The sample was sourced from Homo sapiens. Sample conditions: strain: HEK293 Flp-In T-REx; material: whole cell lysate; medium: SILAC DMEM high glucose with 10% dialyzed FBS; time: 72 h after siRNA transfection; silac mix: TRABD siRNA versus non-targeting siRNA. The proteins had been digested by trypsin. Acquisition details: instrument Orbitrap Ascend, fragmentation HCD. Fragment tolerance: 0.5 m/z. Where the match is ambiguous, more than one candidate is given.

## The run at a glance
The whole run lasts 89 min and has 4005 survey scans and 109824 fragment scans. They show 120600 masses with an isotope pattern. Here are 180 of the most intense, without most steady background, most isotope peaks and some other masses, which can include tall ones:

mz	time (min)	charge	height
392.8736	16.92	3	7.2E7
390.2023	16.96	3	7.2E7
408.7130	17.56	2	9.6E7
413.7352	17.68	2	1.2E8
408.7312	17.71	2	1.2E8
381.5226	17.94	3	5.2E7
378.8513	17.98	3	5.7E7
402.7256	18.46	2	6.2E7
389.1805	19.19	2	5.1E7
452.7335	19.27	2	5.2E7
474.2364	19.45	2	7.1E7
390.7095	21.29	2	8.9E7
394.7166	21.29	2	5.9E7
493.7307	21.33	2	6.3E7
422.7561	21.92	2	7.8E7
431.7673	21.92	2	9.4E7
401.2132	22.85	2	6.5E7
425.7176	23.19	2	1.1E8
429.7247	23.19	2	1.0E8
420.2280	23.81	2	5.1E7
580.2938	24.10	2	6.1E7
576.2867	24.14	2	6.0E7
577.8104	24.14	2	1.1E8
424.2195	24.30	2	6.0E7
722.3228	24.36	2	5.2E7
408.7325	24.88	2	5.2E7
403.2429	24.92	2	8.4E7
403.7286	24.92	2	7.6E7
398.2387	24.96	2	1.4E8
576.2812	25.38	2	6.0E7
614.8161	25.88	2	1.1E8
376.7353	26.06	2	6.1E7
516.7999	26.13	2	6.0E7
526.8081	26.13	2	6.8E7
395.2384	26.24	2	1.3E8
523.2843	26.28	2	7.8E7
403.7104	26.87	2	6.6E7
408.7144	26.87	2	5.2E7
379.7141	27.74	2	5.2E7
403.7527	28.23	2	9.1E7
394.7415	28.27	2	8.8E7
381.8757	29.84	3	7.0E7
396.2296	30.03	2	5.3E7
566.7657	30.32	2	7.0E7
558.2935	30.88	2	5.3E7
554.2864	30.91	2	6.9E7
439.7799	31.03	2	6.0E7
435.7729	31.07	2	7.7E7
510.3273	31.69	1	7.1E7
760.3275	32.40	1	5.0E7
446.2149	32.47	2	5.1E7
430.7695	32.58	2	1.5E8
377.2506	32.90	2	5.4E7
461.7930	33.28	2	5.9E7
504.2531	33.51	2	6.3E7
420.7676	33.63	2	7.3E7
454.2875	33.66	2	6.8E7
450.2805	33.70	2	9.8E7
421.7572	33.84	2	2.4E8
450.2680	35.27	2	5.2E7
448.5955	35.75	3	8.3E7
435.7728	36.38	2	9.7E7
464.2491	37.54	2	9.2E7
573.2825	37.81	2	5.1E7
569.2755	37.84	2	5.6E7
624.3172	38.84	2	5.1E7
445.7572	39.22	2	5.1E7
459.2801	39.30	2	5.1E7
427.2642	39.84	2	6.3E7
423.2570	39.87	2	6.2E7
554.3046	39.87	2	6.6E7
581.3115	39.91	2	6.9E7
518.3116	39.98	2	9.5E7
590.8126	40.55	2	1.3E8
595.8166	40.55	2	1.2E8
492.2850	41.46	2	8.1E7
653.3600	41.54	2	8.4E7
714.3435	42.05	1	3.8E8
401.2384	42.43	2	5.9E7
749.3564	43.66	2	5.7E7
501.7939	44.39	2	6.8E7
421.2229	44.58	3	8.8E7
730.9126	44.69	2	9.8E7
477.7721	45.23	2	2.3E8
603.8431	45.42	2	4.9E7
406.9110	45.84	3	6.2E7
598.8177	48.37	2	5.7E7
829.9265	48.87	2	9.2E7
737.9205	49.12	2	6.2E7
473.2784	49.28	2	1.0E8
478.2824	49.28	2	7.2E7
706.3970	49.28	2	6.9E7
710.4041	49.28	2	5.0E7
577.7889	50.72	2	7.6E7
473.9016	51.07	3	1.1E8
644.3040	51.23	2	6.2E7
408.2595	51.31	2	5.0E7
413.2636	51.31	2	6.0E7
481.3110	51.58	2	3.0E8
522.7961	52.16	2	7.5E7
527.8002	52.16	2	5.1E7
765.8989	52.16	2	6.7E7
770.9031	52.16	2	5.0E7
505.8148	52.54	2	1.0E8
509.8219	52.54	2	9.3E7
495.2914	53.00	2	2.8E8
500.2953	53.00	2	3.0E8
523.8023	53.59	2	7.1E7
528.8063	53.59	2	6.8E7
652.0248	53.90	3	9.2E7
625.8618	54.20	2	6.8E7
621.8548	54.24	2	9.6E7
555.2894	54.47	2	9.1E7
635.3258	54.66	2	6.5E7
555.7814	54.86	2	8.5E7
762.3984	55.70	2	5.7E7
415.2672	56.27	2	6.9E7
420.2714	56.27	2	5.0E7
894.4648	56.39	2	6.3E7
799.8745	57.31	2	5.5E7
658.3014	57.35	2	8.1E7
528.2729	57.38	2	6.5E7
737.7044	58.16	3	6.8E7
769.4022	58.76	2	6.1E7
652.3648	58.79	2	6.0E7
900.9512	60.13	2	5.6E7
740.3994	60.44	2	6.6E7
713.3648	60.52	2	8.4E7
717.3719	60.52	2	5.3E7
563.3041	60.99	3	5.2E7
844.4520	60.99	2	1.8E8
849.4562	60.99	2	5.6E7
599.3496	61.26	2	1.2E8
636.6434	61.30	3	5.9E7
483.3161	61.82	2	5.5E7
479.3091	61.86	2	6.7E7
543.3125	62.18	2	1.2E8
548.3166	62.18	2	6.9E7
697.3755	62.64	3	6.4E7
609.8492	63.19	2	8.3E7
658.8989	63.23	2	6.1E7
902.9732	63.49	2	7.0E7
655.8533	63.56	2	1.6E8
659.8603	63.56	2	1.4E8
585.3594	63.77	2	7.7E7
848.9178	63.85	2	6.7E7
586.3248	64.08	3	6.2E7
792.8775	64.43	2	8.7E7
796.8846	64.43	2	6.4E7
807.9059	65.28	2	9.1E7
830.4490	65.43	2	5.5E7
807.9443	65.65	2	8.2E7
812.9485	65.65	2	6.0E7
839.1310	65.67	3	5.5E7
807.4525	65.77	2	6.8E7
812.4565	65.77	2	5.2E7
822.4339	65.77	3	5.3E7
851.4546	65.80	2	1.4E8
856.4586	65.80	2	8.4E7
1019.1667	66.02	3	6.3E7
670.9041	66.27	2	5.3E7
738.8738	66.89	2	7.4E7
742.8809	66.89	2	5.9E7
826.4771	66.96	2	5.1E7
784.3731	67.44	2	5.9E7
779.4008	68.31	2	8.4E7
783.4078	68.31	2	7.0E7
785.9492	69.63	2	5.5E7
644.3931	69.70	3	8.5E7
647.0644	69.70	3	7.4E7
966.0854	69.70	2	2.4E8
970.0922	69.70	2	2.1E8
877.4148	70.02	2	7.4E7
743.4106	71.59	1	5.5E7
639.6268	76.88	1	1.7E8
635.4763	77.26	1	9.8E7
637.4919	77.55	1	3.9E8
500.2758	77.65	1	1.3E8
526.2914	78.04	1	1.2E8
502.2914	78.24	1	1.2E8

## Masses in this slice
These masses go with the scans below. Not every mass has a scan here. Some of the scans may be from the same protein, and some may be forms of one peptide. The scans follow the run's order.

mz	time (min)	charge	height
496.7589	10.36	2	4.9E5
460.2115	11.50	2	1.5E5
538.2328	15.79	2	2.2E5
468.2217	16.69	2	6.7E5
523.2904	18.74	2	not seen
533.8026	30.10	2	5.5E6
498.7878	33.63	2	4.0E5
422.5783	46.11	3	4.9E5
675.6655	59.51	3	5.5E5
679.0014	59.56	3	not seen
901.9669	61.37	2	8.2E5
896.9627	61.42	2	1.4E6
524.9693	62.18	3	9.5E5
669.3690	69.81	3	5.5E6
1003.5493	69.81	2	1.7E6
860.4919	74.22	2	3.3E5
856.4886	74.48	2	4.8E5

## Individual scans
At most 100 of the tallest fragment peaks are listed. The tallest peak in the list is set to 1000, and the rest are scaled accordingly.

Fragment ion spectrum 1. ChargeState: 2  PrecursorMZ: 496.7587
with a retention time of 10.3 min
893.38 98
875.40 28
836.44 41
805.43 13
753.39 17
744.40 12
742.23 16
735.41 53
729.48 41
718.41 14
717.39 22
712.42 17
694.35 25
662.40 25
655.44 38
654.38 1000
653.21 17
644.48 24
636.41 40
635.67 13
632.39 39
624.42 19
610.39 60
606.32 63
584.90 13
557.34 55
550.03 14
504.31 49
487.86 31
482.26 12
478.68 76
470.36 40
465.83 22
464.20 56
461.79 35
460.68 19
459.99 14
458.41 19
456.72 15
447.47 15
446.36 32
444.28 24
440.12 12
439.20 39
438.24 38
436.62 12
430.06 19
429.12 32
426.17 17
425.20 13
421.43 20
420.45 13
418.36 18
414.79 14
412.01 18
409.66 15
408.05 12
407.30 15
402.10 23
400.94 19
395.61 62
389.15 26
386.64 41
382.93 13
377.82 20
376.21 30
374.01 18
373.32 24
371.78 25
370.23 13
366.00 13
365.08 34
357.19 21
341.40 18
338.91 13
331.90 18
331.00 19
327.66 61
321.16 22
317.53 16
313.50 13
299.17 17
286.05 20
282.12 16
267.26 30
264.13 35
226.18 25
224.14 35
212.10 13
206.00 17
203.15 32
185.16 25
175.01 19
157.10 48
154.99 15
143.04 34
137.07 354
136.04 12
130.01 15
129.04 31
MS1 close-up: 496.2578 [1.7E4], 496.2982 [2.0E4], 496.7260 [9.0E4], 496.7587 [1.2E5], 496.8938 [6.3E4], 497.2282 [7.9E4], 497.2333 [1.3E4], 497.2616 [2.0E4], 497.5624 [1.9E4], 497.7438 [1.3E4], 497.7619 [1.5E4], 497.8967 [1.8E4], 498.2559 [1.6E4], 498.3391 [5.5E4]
Best candidate: DSK[Label:13C(6)15N(2)]PSSTPR[Label:13C(6)15N(4)], 99%
Assigned peaks: y6 at 654.38; b6 at 610.39; y5 at 557.34; y4 at 470.36; y6-H2O at 636.41; y6 iso1 at 655.44; b2 at 203.15; b7-NH3 at 694.35; b3-H2O at 321.16

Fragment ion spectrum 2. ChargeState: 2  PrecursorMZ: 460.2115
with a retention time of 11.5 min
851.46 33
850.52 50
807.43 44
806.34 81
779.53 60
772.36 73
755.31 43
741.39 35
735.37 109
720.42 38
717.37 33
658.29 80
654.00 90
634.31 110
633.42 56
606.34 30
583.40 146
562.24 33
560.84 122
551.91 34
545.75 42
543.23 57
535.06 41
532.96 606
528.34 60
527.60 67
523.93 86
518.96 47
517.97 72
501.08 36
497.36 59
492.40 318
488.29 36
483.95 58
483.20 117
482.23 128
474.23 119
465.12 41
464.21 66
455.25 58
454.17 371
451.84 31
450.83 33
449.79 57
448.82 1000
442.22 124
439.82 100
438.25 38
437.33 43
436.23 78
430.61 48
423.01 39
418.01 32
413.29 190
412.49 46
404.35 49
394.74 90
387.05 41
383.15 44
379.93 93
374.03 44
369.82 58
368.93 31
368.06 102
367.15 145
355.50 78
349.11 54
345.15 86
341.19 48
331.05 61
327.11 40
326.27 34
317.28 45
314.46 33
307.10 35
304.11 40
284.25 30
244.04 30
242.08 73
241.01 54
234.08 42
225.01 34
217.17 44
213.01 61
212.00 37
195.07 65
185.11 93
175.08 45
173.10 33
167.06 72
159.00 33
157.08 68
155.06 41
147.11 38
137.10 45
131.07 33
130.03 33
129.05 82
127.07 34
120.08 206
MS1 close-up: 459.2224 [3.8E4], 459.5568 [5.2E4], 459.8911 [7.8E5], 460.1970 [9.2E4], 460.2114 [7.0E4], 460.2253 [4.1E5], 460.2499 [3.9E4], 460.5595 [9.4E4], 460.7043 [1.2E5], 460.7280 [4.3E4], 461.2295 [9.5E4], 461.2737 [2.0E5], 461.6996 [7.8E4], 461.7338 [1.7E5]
Best candidate: LATC[Carbamidomethyl]SSDR[Label:13C(6)15N(4)], 98%
Assigned peaks: y4 at 474.23; y5 at 634.31; y6 or b7 at 735.37; y1 or b2 at 185.11; y7-H2O^2+ at 394.74; y7 at 806.34; y7 iso1 at 807.43

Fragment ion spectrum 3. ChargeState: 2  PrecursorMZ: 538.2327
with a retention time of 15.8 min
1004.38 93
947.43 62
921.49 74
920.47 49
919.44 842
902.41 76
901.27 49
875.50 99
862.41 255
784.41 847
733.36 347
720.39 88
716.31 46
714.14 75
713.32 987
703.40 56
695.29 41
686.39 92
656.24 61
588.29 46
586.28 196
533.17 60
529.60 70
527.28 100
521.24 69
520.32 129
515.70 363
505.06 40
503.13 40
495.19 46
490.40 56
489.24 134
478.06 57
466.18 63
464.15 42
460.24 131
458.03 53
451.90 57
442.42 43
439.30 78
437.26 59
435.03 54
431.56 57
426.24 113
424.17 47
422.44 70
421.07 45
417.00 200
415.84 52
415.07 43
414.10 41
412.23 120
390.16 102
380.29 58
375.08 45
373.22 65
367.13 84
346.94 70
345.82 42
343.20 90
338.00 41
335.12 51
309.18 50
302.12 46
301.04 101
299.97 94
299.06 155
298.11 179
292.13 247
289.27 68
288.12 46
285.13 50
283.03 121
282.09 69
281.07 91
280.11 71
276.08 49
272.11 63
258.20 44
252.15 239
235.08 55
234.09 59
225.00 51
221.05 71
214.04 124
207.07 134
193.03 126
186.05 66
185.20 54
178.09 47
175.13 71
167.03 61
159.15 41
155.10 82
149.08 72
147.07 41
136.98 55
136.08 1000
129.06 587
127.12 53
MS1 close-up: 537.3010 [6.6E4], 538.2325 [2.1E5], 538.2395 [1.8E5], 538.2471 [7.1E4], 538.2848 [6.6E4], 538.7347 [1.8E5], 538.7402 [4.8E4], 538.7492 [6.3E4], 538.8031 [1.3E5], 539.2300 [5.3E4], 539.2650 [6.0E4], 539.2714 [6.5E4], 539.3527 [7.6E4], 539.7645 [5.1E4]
Best candidate: AGYAGEDC[Carbamidomethyl]PK[Label:13C(6)15N(2)], 99%
Assigned peaks: Imm-Y at 136.08; y6 at 713.32; y7 at 784.41; b2 at 129.06; b3 at 292.13; y2 at 252.15; y3 at 412.23; y4 at 527.28; y9 at 1004.38; y1 at 155.10; y6 iso1 at 714.14; b9 at 921.49; y8 at 947.43; y5 at 656.24; a4 at 335.12; y6-H2O at 695.29

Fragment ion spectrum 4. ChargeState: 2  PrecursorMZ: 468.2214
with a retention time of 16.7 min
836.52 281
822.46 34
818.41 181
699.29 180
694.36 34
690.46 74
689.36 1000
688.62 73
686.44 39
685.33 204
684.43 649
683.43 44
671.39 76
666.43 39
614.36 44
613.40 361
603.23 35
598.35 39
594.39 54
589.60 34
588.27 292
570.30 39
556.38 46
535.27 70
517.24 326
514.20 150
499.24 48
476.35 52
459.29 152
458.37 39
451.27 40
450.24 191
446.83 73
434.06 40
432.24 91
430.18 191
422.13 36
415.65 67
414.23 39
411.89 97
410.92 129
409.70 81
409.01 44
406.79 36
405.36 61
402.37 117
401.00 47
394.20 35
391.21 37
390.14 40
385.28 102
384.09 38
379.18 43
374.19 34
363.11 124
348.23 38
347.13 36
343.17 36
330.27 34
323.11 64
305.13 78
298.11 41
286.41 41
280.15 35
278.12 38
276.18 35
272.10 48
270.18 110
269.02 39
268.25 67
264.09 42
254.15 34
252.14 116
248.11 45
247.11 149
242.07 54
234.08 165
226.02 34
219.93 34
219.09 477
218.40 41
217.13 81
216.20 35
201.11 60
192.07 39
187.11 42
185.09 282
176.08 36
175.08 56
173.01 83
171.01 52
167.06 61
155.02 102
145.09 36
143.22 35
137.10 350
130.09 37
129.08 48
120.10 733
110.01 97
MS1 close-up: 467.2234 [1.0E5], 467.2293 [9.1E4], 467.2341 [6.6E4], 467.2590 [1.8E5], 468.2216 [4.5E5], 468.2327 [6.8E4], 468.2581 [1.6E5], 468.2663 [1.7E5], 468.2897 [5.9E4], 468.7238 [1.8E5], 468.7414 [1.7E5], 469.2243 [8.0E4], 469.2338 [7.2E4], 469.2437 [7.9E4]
Best candidate: VFTASC[Carbamidomethyl]DK[Label:13C(6)15N(2)], 99%
Assigned peaks: y6 at 689.36; Imm-F at 120.10; a2 at 219.09; y1-H2O at 137.10; y4 at 517.24; y5 at 588.27; y7 at 836.52; y3 at 430.18; y7-H2O at 818.41; parent-H2O^2+ at 459.29; b2 at 247.11; y2-H2O at 252.14; y2 at 270.18; y1 at 155.02; y6 iso1 at 690.46; y4-H2O at 499.24; y5-H2O at 570.30; b3 at 348.23; b3-H2O at 330.27

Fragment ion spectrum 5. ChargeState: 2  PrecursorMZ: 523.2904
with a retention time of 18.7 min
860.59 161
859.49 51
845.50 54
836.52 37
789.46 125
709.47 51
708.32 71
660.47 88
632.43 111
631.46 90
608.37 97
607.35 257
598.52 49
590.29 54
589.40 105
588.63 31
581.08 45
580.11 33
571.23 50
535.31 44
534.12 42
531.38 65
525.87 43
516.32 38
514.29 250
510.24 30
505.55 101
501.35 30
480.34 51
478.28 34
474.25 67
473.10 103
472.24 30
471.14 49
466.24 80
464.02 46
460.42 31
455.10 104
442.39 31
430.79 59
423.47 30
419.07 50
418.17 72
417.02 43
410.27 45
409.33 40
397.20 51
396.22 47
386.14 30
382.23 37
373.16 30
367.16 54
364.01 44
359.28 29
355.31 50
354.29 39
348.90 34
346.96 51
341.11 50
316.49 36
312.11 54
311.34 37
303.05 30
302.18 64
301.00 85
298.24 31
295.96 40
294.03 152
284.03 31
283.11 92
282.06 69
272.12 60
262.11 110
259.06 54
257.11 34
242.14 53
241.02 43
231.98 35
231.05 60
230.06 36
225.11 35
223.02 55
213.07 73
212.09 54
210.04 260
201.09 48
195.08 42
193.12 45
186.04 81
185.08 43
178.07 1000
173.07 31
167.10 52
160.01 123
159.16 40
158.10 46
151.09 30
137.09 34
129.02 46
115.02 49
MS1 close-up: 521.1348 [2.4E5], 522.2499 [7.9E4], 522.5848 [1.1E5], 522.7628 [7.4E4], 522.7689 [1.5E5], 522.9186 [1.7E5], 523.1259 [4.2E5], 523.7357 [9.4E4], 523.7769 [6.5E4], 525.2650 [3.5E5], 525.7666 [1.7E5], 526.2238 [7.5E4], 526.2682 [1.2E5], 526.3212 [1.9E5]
Best candidate: NAAEELK[Label:13C(6)15N(2)]PR[Label:13C(6)15N(4)], 90%
Assigned peaks: y7 at 860.59; y6 at 789.46; y5 at 660.47; b2 at 186.04; y4 at 531.38; a2 at 158.10; y1 at 185.08; b3 at 257.11; b4 at 386.14

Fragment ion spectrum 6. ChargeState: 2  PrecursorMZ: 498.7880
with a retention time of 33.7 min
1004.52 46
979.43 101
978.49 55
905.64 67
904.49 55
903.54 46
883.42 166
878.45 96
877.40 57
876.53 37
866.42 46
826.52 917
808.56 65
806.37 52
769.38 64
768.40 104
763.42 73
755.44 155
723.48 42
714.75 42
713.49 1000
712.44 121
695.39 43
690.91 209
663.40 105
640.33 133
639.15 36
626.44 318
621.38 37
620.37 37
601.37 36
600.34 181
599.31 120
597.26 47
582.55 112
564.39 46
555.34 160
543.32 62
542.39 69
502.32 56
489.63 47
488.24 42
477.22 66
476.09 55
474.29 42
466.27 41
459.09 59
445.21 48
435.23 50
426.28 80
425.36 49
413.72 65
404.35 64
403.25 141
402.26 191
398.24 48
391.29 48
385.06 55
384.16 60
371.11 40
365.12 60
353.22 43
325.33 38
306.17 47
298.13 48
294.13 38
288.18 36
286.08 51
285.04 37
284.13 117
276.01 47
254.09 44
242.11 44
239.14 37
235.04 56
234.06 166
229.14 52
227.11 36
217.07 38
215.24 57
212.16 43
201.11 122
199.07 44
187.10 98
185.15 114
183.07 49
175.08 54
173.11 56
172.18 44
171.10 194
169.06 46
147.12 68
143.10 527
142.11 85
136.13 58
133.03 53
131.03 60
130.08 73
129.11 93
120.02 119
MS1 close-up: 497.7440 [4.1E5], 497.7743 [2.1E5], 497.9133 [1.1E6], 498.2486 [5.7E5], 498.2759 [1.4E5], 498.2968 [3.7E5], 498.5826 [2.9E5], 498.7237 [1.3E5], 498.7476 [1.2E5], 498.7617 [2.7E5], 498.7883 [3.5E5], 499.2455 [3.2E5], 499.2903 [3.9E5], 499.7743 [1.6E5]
Best candidate: AVLSAEQLR[Label:13C(6)15N(4)], 99%
Assigned peaks: y6 at 713.49; y7 at 826.52; a2 at 143.10; y5 at 626.44; b2 at 171.10; y4 at 555.34; b3 at 284.13; y1 at 185.15; y3 at 426.28; y7-H2O at 808.56; b4-H2O at 353.22; y6-H2O at 695.39

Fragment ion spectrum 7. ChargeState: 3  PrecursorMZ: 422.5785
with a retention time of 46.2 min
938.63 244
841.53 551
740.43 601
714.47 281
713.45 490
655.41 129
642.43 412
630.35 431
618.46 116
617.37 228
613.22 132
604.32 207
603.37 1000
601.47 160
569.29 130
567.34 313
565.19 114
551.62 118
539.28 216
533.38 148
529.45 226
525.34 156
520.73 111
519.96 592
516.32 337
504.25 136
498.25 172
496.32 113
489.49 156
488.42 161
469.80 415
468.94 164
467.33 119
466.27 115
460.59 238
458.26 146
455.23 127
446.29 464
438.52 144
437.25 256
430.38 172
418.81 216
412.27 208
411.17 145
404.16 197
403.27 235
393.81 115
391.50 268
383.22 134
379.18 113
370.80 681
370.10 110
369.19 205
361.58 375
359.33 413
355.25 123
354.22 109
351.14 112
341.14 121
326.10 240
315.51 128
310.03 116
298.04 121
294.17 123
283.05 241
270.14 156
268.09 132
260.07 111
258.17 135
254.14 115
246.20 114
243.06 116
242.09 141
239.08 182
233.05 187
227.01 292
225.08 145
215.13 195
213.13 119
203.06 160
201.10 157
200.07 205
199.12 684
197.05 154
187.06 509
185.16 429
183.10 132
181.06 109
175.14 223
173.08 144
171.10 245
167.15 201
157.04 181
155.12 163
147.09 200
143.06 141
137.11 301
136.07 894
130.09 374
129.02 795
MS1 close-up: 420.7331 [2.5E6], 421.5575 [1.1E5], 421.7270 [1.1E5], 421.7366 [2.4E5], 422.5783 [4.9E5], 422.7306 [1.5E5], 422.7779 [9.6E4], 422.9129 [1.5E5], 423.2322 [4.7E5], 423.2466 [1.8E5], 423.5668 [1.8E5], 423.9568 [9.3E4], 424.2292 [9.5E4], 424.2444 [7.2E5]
Best candidate: LLTPTHSFLAR[Label:13C(6)15N(4)], 99%
Assigned peaks: y5 at 603.37; a2 at 199.12; y6^2+ at 370.80; y6 at 740.43; y7 at 841.53; y1 at 185.16; y8^2+ at 469.80; y4 at 516.32; y8 at 938.63; y5 iso1 at 604.32; y3 at 369.19; y1-H2O at 167.15

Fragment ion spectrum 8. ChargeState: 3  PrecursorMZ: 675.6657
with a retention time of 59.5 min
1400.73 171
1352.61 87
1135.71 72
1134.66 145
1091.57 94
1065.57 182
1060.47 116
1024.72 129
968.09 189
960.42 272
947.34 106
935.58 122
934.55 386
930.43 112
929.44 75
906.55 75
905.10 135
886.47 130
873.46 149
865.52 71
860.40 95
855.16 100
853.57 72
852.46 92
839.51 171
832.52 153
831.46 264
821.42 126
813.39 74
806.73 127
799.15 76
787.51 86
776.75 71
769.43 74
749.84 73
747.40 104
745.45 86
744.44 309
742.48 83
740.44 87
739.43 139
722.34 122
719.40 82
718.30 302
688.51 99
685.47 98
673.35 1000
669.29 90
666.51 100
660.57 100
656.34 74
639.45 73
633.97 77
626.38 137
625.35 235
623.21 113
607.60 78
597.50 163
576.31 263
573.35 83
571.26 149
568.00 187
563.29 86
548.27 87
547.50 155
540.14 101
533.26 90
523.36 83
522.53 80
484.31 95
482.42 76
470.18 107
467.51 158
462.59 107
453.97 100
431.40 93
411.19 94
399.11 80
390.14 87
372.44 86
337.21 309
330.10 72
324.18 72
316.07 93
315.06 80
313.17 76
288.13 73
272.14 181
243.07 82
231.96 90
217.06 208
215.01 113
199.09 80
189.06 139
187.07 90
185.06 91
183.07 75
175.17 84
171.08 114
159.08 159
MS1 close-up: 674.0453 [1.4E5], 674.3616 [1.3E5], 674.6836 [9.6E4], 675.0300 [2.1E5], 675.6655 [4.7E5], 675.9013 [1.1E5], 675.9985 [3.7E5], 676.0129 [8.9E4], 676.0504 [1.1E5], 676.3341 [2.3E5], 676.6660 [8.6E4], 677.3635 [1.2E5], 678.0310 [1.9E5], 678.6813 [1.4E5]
Best candidate: SEASLHPVLMSEAPWNTR, 99%
Assigned peaks: y5 at 673.35; b9 at 934.55; y6 at 744.44; y5^2+ at 337.21; y8 at 960.42; y4 at 576.31; b6 at 625.35; b2 at 217.06; b11-H2O^2+ at 568.00; b10 at 1065.57; y12 at 1400.73; Imm-W at 159.08; y7 at 873.46; a2 at 189.06; y16^2+ at 905.10; b8 at 821.42; b7 at 722.34; b9 iso1 at 935.58; y9 at 1091.57; b10^2+ at 533.26; y3 at 390.14; b13 at 1352.61; y6 iso1 at 745.45; y1 at 175.17; b2-H2O at 199.09; b6^2+ at 313.17; y5-NH3 at 656.34; y13^2+ at 769.43; b3 at 288.13

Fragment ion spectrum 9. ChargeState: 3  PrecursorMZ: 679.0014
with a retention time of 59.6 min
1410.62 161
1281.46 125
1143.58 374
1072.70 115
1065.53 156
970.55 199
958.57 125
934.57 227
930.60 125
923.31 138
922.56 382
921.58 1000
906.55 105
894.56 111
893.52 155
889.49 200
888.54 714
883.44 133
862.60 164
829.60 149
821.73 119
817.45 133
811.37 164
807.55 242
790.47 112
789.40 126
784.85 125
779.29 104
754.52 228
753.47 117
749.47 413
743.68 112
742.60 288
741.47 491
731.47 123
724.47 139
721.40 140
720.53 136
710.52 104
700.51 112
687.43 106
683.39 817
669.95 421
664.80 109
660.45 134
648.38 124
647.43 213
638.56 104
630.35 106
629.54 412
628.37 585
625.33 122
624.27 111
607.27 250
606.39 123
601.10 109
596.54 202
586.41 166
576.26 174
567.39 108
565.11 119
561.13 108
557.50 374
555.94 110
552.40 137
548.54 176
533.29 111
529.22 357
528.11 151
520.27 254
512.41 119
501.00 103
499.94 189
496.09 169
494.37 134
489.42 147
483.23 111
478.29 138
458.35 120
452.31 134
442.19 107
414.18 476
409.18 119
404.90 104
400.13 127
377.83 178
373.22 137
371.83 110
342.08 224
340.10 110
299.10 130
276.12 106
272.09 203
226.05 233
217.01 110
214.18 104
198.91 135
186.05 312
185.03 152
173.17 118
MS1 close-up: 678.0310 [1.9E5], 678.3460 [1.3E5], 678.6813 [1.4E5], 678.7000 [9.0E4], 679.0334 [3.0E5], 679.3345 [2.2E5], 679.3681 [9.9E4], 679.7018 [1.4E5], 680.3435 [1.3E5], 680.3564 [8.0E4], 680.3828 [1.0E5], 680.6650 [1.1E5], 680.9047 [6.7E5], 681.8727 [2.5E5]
Relative to scan 8, this peptide measures about 10.01 Da heavier. The peaks in common include scan 8's b2, b6, b9, b10 and b10^2+. Moved by the same mass: that scan's y1 to 185.03, y3 to 400.13, y4 to 586.41, y5 to 683.39, y6 to 754.52.
Best candidate: SEASLHPVLMSEAPWNTR[Label:13C(6)15N(4)], 98%
Assigned peaks: y5 at 683.39; b6-H2O or y16^3+ at 607.27; y6 at 754.52; b9 at 934.57; y8 at 970.55; y4 at 586.41; y12 at 1410.62; b10 at 1065.53; y1 at 185.03; y7 at 883.44; y3 at 400.13; b6 at 625.33; b10^2+ at 533.29; b2 at 217.01

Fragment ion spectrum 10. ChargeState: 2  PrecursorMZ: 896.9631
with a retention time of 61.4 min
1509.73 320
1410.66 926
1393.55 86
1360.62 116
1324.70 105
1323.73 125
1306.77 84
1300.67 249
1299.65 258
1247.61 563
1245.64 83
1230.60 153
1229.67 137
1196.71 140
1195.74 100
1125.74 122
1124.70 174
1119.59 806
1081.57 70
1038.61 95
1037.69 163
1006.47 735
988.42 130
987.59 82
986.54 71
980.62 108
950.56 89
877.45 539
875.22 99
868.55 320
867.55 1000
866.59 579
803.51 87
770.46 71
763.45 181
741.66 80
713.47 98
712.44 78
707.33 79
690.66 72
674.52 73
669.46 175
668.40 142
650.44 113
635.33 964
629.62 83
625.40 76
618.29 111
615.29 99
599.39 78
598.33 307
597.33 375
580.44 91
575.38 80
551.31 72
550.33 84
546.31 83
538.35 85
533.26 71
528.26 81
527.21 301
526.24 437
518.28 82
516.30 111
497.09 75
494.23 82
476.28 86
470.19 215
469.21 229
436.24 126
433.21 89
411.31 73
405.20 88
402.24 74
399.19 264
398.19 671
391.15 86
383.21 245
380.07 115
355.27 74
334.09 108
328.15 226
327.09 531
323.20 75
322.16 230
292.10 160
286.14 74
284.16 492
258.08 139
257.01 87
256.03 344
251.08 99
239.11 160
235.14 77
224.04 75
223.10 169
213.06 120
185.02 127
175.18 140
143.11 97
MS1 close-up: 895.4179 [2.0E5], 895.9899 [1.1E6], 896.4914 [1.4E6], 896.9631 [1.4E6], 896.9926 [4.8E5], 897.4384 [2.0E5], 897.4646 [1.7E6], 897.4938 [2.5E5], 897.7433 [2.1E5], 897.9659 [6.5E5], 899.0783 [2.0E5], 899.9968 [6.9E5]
Best candidate: GLIVYQLENQPSEFR, 99%
Assigned peaks: y5 at 635.33; y11 at 1410.66; y9 at 1119.59; y8 at 1006.47; y10 at 1247.61; y7 at 877.45; b3 at 284.16; y12 at 1509.73; b4 at 383.21; y2 at 322.16; y6 at 763.45; y10-NH3 at 1230.60; y1 at 175.18; y8-H2O at 988.42; y5-NH3 at 618.29; a2 at 143.11; y3-H2O at 433.21; y4 at 538.35; b5 at 546.31; a5 at 518.28; a4 at 355.27; b6 at 674.52; b7-NH3 at 770.46

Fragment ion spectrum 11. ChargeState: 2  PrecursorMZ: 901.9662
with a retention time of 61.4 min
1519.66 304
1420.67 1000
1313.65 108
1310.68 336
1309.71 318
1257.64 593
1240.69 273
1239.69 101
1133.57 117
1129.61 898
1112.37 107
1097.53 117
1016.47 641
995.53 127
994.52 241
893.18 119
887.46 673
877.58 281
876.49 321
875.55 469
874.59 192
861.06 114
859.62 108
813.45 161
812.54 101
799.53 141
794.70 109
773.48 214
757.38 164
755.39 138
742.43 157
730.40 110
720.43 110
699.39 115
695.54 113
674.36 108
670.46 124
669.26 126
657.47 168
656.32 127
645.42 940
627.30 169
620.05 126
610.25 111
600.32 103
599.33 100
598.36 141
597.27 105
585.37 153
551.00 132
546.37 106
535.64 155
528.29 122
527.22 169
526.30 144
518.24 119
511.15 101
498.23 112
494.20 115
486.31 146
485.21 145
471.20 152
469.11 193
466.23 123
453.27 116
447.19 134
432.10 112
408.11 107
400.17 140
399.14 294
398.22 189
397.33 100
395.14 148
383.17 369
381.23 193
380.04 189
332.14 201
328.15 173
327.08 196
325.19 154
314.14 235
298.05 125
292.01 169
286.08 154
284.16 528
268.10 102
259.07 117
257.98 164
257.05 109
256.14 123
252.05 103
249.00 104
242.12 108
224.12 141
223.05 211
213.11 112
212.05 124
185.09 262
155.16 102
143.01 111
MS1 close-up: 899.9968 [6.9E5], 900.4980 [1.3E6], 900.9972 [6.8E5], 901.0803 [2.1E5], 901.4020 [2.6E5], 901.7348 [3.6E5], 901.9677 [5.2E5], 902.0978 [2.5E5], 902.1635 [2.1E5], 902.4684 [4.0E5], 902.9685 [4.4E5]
Compared with scan 10, the neutral mass is about 10.01 Da heavier. Recurring here: scan 10's b3, b4, b5 and b6. Shifted by that mass: that scan's y1 to 185.09, y2 to 332.14, y5 to 645.42, y6 to 773.48, y7 to 887.46.
Best candidate: GLIVYQLENQPSEFR[Label:13C(6)15N(4)], 99%
Assigned peaks: y11 at 1420.67; y5 at 645.42; y9 at 1129.61; y7 at 887.46; y8 at 1016.47; y10 at 1257.64; b3 at 284.16; b4 at 383.17; y12 at 1519.66; y1 at 185.09; y6 at 773.48; y2 at 332.14; y5-H2O at 627.30; y6-H2O at 755.39; b6-H2O at 656.32; a3 at 256.14; parent-H2O^2+ at 893.18; a5 at 518.24; b6 at 674.36; b5 at 546.37

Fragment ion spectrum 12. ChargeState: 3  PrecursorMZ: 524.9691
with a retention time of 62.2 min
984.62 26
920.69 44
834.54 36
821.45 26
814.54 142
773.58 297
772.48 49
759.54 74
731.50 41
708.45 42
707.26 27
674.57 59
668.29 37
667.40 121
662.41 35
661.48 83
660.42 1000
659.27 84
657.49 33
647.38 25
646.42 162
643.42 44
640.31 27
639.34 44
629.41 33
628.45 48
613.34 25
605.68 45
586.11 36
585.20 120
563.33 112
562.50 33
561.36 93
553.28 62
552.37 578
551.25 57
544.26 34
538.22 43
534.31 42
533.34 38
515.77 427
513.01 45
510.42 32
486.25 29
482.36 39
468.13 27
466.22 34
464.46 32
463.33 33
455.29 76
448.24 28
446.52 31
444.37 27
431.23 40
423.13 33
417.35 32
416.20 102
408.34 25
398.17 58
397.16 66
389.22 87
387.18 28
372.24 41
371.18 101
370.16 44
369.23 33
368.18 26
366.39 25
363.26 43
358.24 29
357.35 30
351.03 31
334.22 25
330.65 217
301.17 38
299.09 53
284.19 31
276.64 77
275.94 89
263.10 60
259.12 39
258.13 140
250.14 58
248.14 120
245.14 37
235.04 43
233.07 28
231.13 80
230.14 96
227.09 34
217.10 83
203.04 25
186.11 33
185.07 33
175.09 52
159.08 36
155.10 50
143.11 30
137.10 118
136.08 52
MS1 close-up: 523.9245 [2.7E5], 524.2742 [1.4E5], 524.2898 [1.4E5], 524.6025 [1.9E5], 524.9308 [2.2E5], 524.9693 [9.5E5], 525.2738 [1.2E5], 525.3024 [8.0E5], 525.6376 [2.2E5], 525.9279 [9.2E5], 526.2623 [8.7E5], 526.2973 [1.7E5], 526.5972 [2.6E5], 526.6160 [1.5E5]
Best candidate: LK[Label:13C(6)15N(2)]IPEGLFDPSNVK[Label:13C(6)15N(2)], 99%
Assigned peaks: b12^2+ at 660.42; y5 at 552.37; b6 at 646.42; y7 at 814.54; y6 at 667.40; y1-H2O at 137.10; b7-H2O^2+ at 371.18; a5 at 561.36; y4 at 455.29; b7 at 759.54; y5 iso1 at 553.28; y1 at 155.10; b6-H2O at 628.45; b3 at 363.26; y5-H2O at 534.31; y6 iso1 at 668.29; y3 at 368.18; y9 at 984.62; b6 iso1 at 647.38

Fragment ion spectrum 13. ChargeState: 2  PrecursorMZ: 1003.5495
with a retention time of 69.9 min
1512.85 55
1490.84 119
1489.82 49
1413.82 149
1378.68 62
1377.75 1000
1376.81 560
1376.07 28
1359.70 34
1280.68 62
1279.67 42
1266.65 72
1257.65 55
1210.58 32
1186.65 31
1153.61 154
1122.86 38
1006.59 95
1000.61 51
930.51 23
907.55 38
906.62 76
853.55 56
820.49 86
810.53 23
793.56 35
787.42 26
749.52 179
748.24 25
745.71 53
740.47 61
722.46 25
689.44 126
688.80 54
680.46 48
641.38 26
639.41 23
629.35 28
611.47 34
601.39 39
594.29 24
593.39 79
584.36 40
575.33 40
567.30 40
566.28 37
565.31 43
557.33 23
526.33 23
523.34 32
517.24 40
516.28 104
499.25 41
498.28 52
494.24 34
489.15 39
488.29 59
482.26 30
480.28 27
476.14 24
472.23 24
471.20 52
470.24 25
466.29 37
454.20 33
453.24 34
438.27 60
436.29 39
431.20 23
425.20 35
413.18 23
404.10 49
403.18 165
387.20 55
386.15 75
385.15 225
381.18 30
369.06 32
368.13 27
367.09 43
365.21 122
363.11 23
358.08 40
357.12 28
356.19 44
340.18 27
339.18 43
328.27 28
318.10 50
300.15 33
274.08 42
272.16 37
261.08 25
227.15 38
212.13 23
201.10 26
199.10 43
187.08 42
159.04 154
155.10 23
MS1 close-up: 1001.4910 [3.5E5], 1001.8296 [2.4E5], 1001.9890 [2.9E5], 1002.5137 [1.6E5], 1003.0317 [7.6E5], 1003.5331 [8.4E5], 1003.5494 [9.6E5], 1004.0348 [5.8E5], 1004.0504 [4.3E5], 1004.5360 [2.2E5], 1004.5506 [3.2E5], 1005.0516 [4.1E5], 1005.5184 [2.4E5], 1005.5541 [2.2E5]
Best candidate: K[Label:13C(6)15N(2)]EDLVFIFWAPESAPLK[Label:13C(6)15N(2)], 99%
Assigned peaks: y7 at 749.52; Imm-W at 159.04; y10 at 1153.61; y12 at 1413.82; y3 at 365.21; y9 at 1006.59; y8 at 820.49; b5 at 593.39; y11 at 1266.65; b6 at 740.47; b7 at 853.55; y13 at 1512.85; b10 at 1257.65; b8 at 1000.61; a5 at 565.31; b5-H2O at 575.33; y4 at 436.29; a4 at 466.29; b4 at 494.24; y5 at 523.34; b9 at 1186.65; b3 at 381.18; b6-H2O at 722.46; b5 iso1 at 594.29; y1 at 155.10

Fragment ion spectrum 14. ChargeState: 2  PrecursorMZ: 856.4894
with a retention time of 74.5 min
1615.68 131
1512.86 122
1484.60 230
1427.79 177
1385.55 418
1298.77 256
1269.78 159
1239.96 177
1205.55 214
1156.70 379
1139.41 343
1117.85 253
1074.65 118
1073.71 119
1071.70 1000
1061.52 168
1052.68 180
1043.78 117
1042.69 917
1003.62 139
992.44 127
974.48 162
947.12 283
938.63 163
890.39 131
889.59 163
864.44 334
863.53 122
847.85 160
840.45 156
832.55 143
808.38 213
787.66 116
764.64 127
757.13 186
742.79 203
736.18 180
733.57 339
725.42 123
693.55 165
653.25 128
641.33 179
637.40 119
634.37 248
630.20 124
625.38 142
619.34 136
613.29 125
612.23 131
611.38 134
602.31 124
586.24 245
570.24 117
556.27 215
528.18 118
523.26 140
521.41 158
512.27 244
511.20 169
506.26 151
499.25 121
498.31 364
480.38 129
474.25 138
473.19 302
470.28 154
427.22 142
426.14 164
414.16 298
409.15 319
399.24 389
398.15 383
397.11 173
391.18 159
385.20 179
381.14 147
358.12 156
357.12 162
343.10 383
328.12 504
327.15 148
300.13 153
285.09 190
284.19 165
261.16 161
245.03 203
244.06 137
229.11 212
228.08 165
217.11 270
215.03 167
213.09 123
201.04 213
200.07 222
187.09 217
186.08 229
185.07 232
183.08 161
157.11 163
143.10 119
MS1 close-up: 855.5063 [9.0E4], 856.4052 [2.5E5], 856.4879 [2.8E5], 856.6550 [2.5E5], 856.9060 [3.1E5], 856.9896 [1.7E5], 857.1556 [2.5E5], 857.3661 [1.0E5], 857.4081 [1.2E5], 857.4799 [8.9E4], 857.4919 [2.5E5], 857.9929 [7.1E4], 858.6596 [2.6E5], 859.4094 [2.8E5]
Best candidate: AQENLNPLVVLNLFK, 99%
Assigned peaks: y9 at 1042.69; y10 at 1156.70; y6 at 733.57; y8^2+ at 473.19; y5 at 634.37; b2 at 200.07; b5 at 556.27; y13^2+ at 757.13; b10-NH3 at 1061.52; b4-NH3 at 426.14; b2-NH3 at 183.08; y11 at 1269.78; y4 at 521.41; y7 at 832.55; b6-NH3 at 653.25; b8-NH3 at 863.53; y13 at 1512.86; y9 iso1 at 1043.78

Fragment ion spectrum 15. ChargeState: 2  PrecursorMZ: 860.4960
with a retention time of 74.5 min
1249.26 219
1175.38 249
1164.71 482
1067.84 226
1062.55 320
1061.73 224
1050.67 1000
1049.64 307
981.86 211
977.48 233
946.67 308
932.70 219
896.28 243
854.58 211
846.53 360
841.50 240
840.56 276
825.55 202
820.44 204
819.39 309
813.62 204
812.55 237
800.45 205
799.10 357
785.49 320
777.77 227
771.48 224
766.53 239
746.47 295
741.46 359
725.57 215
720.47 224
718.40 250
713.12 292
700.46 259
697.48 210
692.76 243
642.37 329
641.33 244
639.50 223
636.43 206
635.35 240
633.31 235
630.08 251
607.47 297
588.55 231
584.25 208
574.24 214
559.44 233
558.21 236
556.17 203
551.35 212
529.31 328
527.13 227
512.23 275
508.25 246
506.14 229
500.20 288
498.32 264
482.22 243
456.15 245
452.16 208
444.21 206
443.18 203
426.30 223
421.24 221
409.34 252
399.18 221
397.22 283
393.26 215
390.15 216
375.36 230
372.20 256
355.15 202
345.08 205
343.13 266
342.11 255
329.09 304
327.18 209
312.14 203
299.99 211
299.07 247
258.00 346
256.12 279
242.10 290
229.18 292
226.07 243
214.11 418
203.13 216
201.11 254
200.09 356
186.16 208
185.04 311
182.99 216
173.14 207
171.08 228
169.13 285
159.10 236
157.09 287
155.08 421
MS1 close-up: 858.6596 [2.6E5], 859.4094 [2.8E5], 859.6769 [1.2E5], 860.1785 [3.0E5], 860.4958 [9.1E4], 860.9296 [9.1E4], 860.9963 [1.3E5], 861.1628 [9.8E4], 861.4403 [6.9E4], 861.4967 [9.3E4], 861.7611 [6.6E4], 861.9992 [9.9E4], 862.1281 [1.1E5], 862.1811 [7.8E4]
Against scan 14, this peptide measures about 8.01 Da heavier. Shared peaks include scan 14's b2 and b5. Moved by the same mass: scan 14's y4 to 529.31, y5 to 642.37, y6 to 741.46, y7 to 840.56, y9 to 1050.67.
Best candidate: AQENLNPLVVLNLFK[Label:13C(6)15N(2)], 99%
Assigned peaks: y9 at 1050.67; y10 at 1164.71; y1 at 155.08; y6 at 741.46; b2 at 200.09; y5 at 642.37; y4 at 529.31; b3 at 329.09; y3-H2O at 397.22; y7 at 840.56; y4-NH3 at 512.23; y11^2+ at 639.50; b2-NH3 at 182.99; b4 at 443.18; b5 at 556.17; b3-NH3 at 312.14

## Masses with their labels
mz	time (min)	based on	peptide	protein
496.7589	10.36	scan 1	DSK[Label:13C(6)15N(2)]PSSTPR[Label:13C(6)15N(4)]	NPM1
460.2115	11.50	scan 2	LATC[Carbamidomethyl]SSDR[Label:13C(6)15N(4)]	SEC13
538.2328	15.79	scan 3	AGYAGEDC[Carbamidomethyl]PK[Label:13C(6)15N(2)]	ACTL6A (or a close relative)
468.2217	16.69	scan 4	VFTASC[Carbamidomethyl]DK[Label:13C(6)15N(2)]	RAE1
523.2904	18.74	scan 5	NAAEELK[Label:13C(6)15N(2)]PR[Label:13C(6)15N(4)]	RAE1
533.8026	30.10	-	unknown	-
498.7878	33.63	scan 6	AVLSAEQLR[Label:13C(6)15N(4)]	SERPINH1
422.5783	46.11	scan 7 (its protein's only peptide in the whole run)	LLTPTHSFLAR[Label:13C(6)15N(4)]	MAP7 (rests on one peptide)
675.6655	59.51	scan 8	SEASLHPVLMSEAPWNTR	ACTL6A
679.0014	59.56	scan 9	SEASLHPVLMSEAPWNTR[Label:13C(6)15N(4)]	ACTL6A
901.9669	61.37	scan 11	GLIVYQLENQPSEFR[Label:13C(6)15N(4)]	RAE1
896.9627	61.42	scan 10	GLIVYQLENQPSEFR	RAE1
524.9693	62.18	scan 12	LK[Label:13C(6)15N(2)]IPEGLFDPSNVK[Label:13C(6)15N(2)]	ACTL6A
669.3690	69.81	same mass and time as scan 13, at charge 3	K[Label:13C(6)15N(2)]EDLVFIFWAPESAPLK[Label:13C(6)15N(2)]	CFL1 (or a close relative)
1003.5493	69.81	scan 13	K[Label:13C(6)15N(2)]EDLVFIFWAPESAPLK[Label:13C(6)15N(2)]	CFL1 (or a close relative)
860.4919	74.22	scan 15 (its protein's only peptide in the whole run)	AQENLNPLVVLNLFK[Label:13C(6)15N(2)]	POLR3A (rests on one peptide)
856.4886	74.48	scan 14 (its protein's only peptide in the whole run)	AQENLNPLVVLNLFK	POLR3A (rests on one peptide)

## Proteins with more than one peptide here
- Scans 3, 8, 9 and 12: 3 peptides of Actin-like protein 6A (ACTL6A, O96019). These scans cover residues 25-34, 113-130 and 302-315 of its 429 residues. 1 of the peptides could also come from a close relative.
- Scans 4, 5, 10 and 11: 3 peptides of mRNA export factor RAE1 (RAE1, P78406). These scans cover residues 101-108, 191-205 and 357-365 of its 368 residues.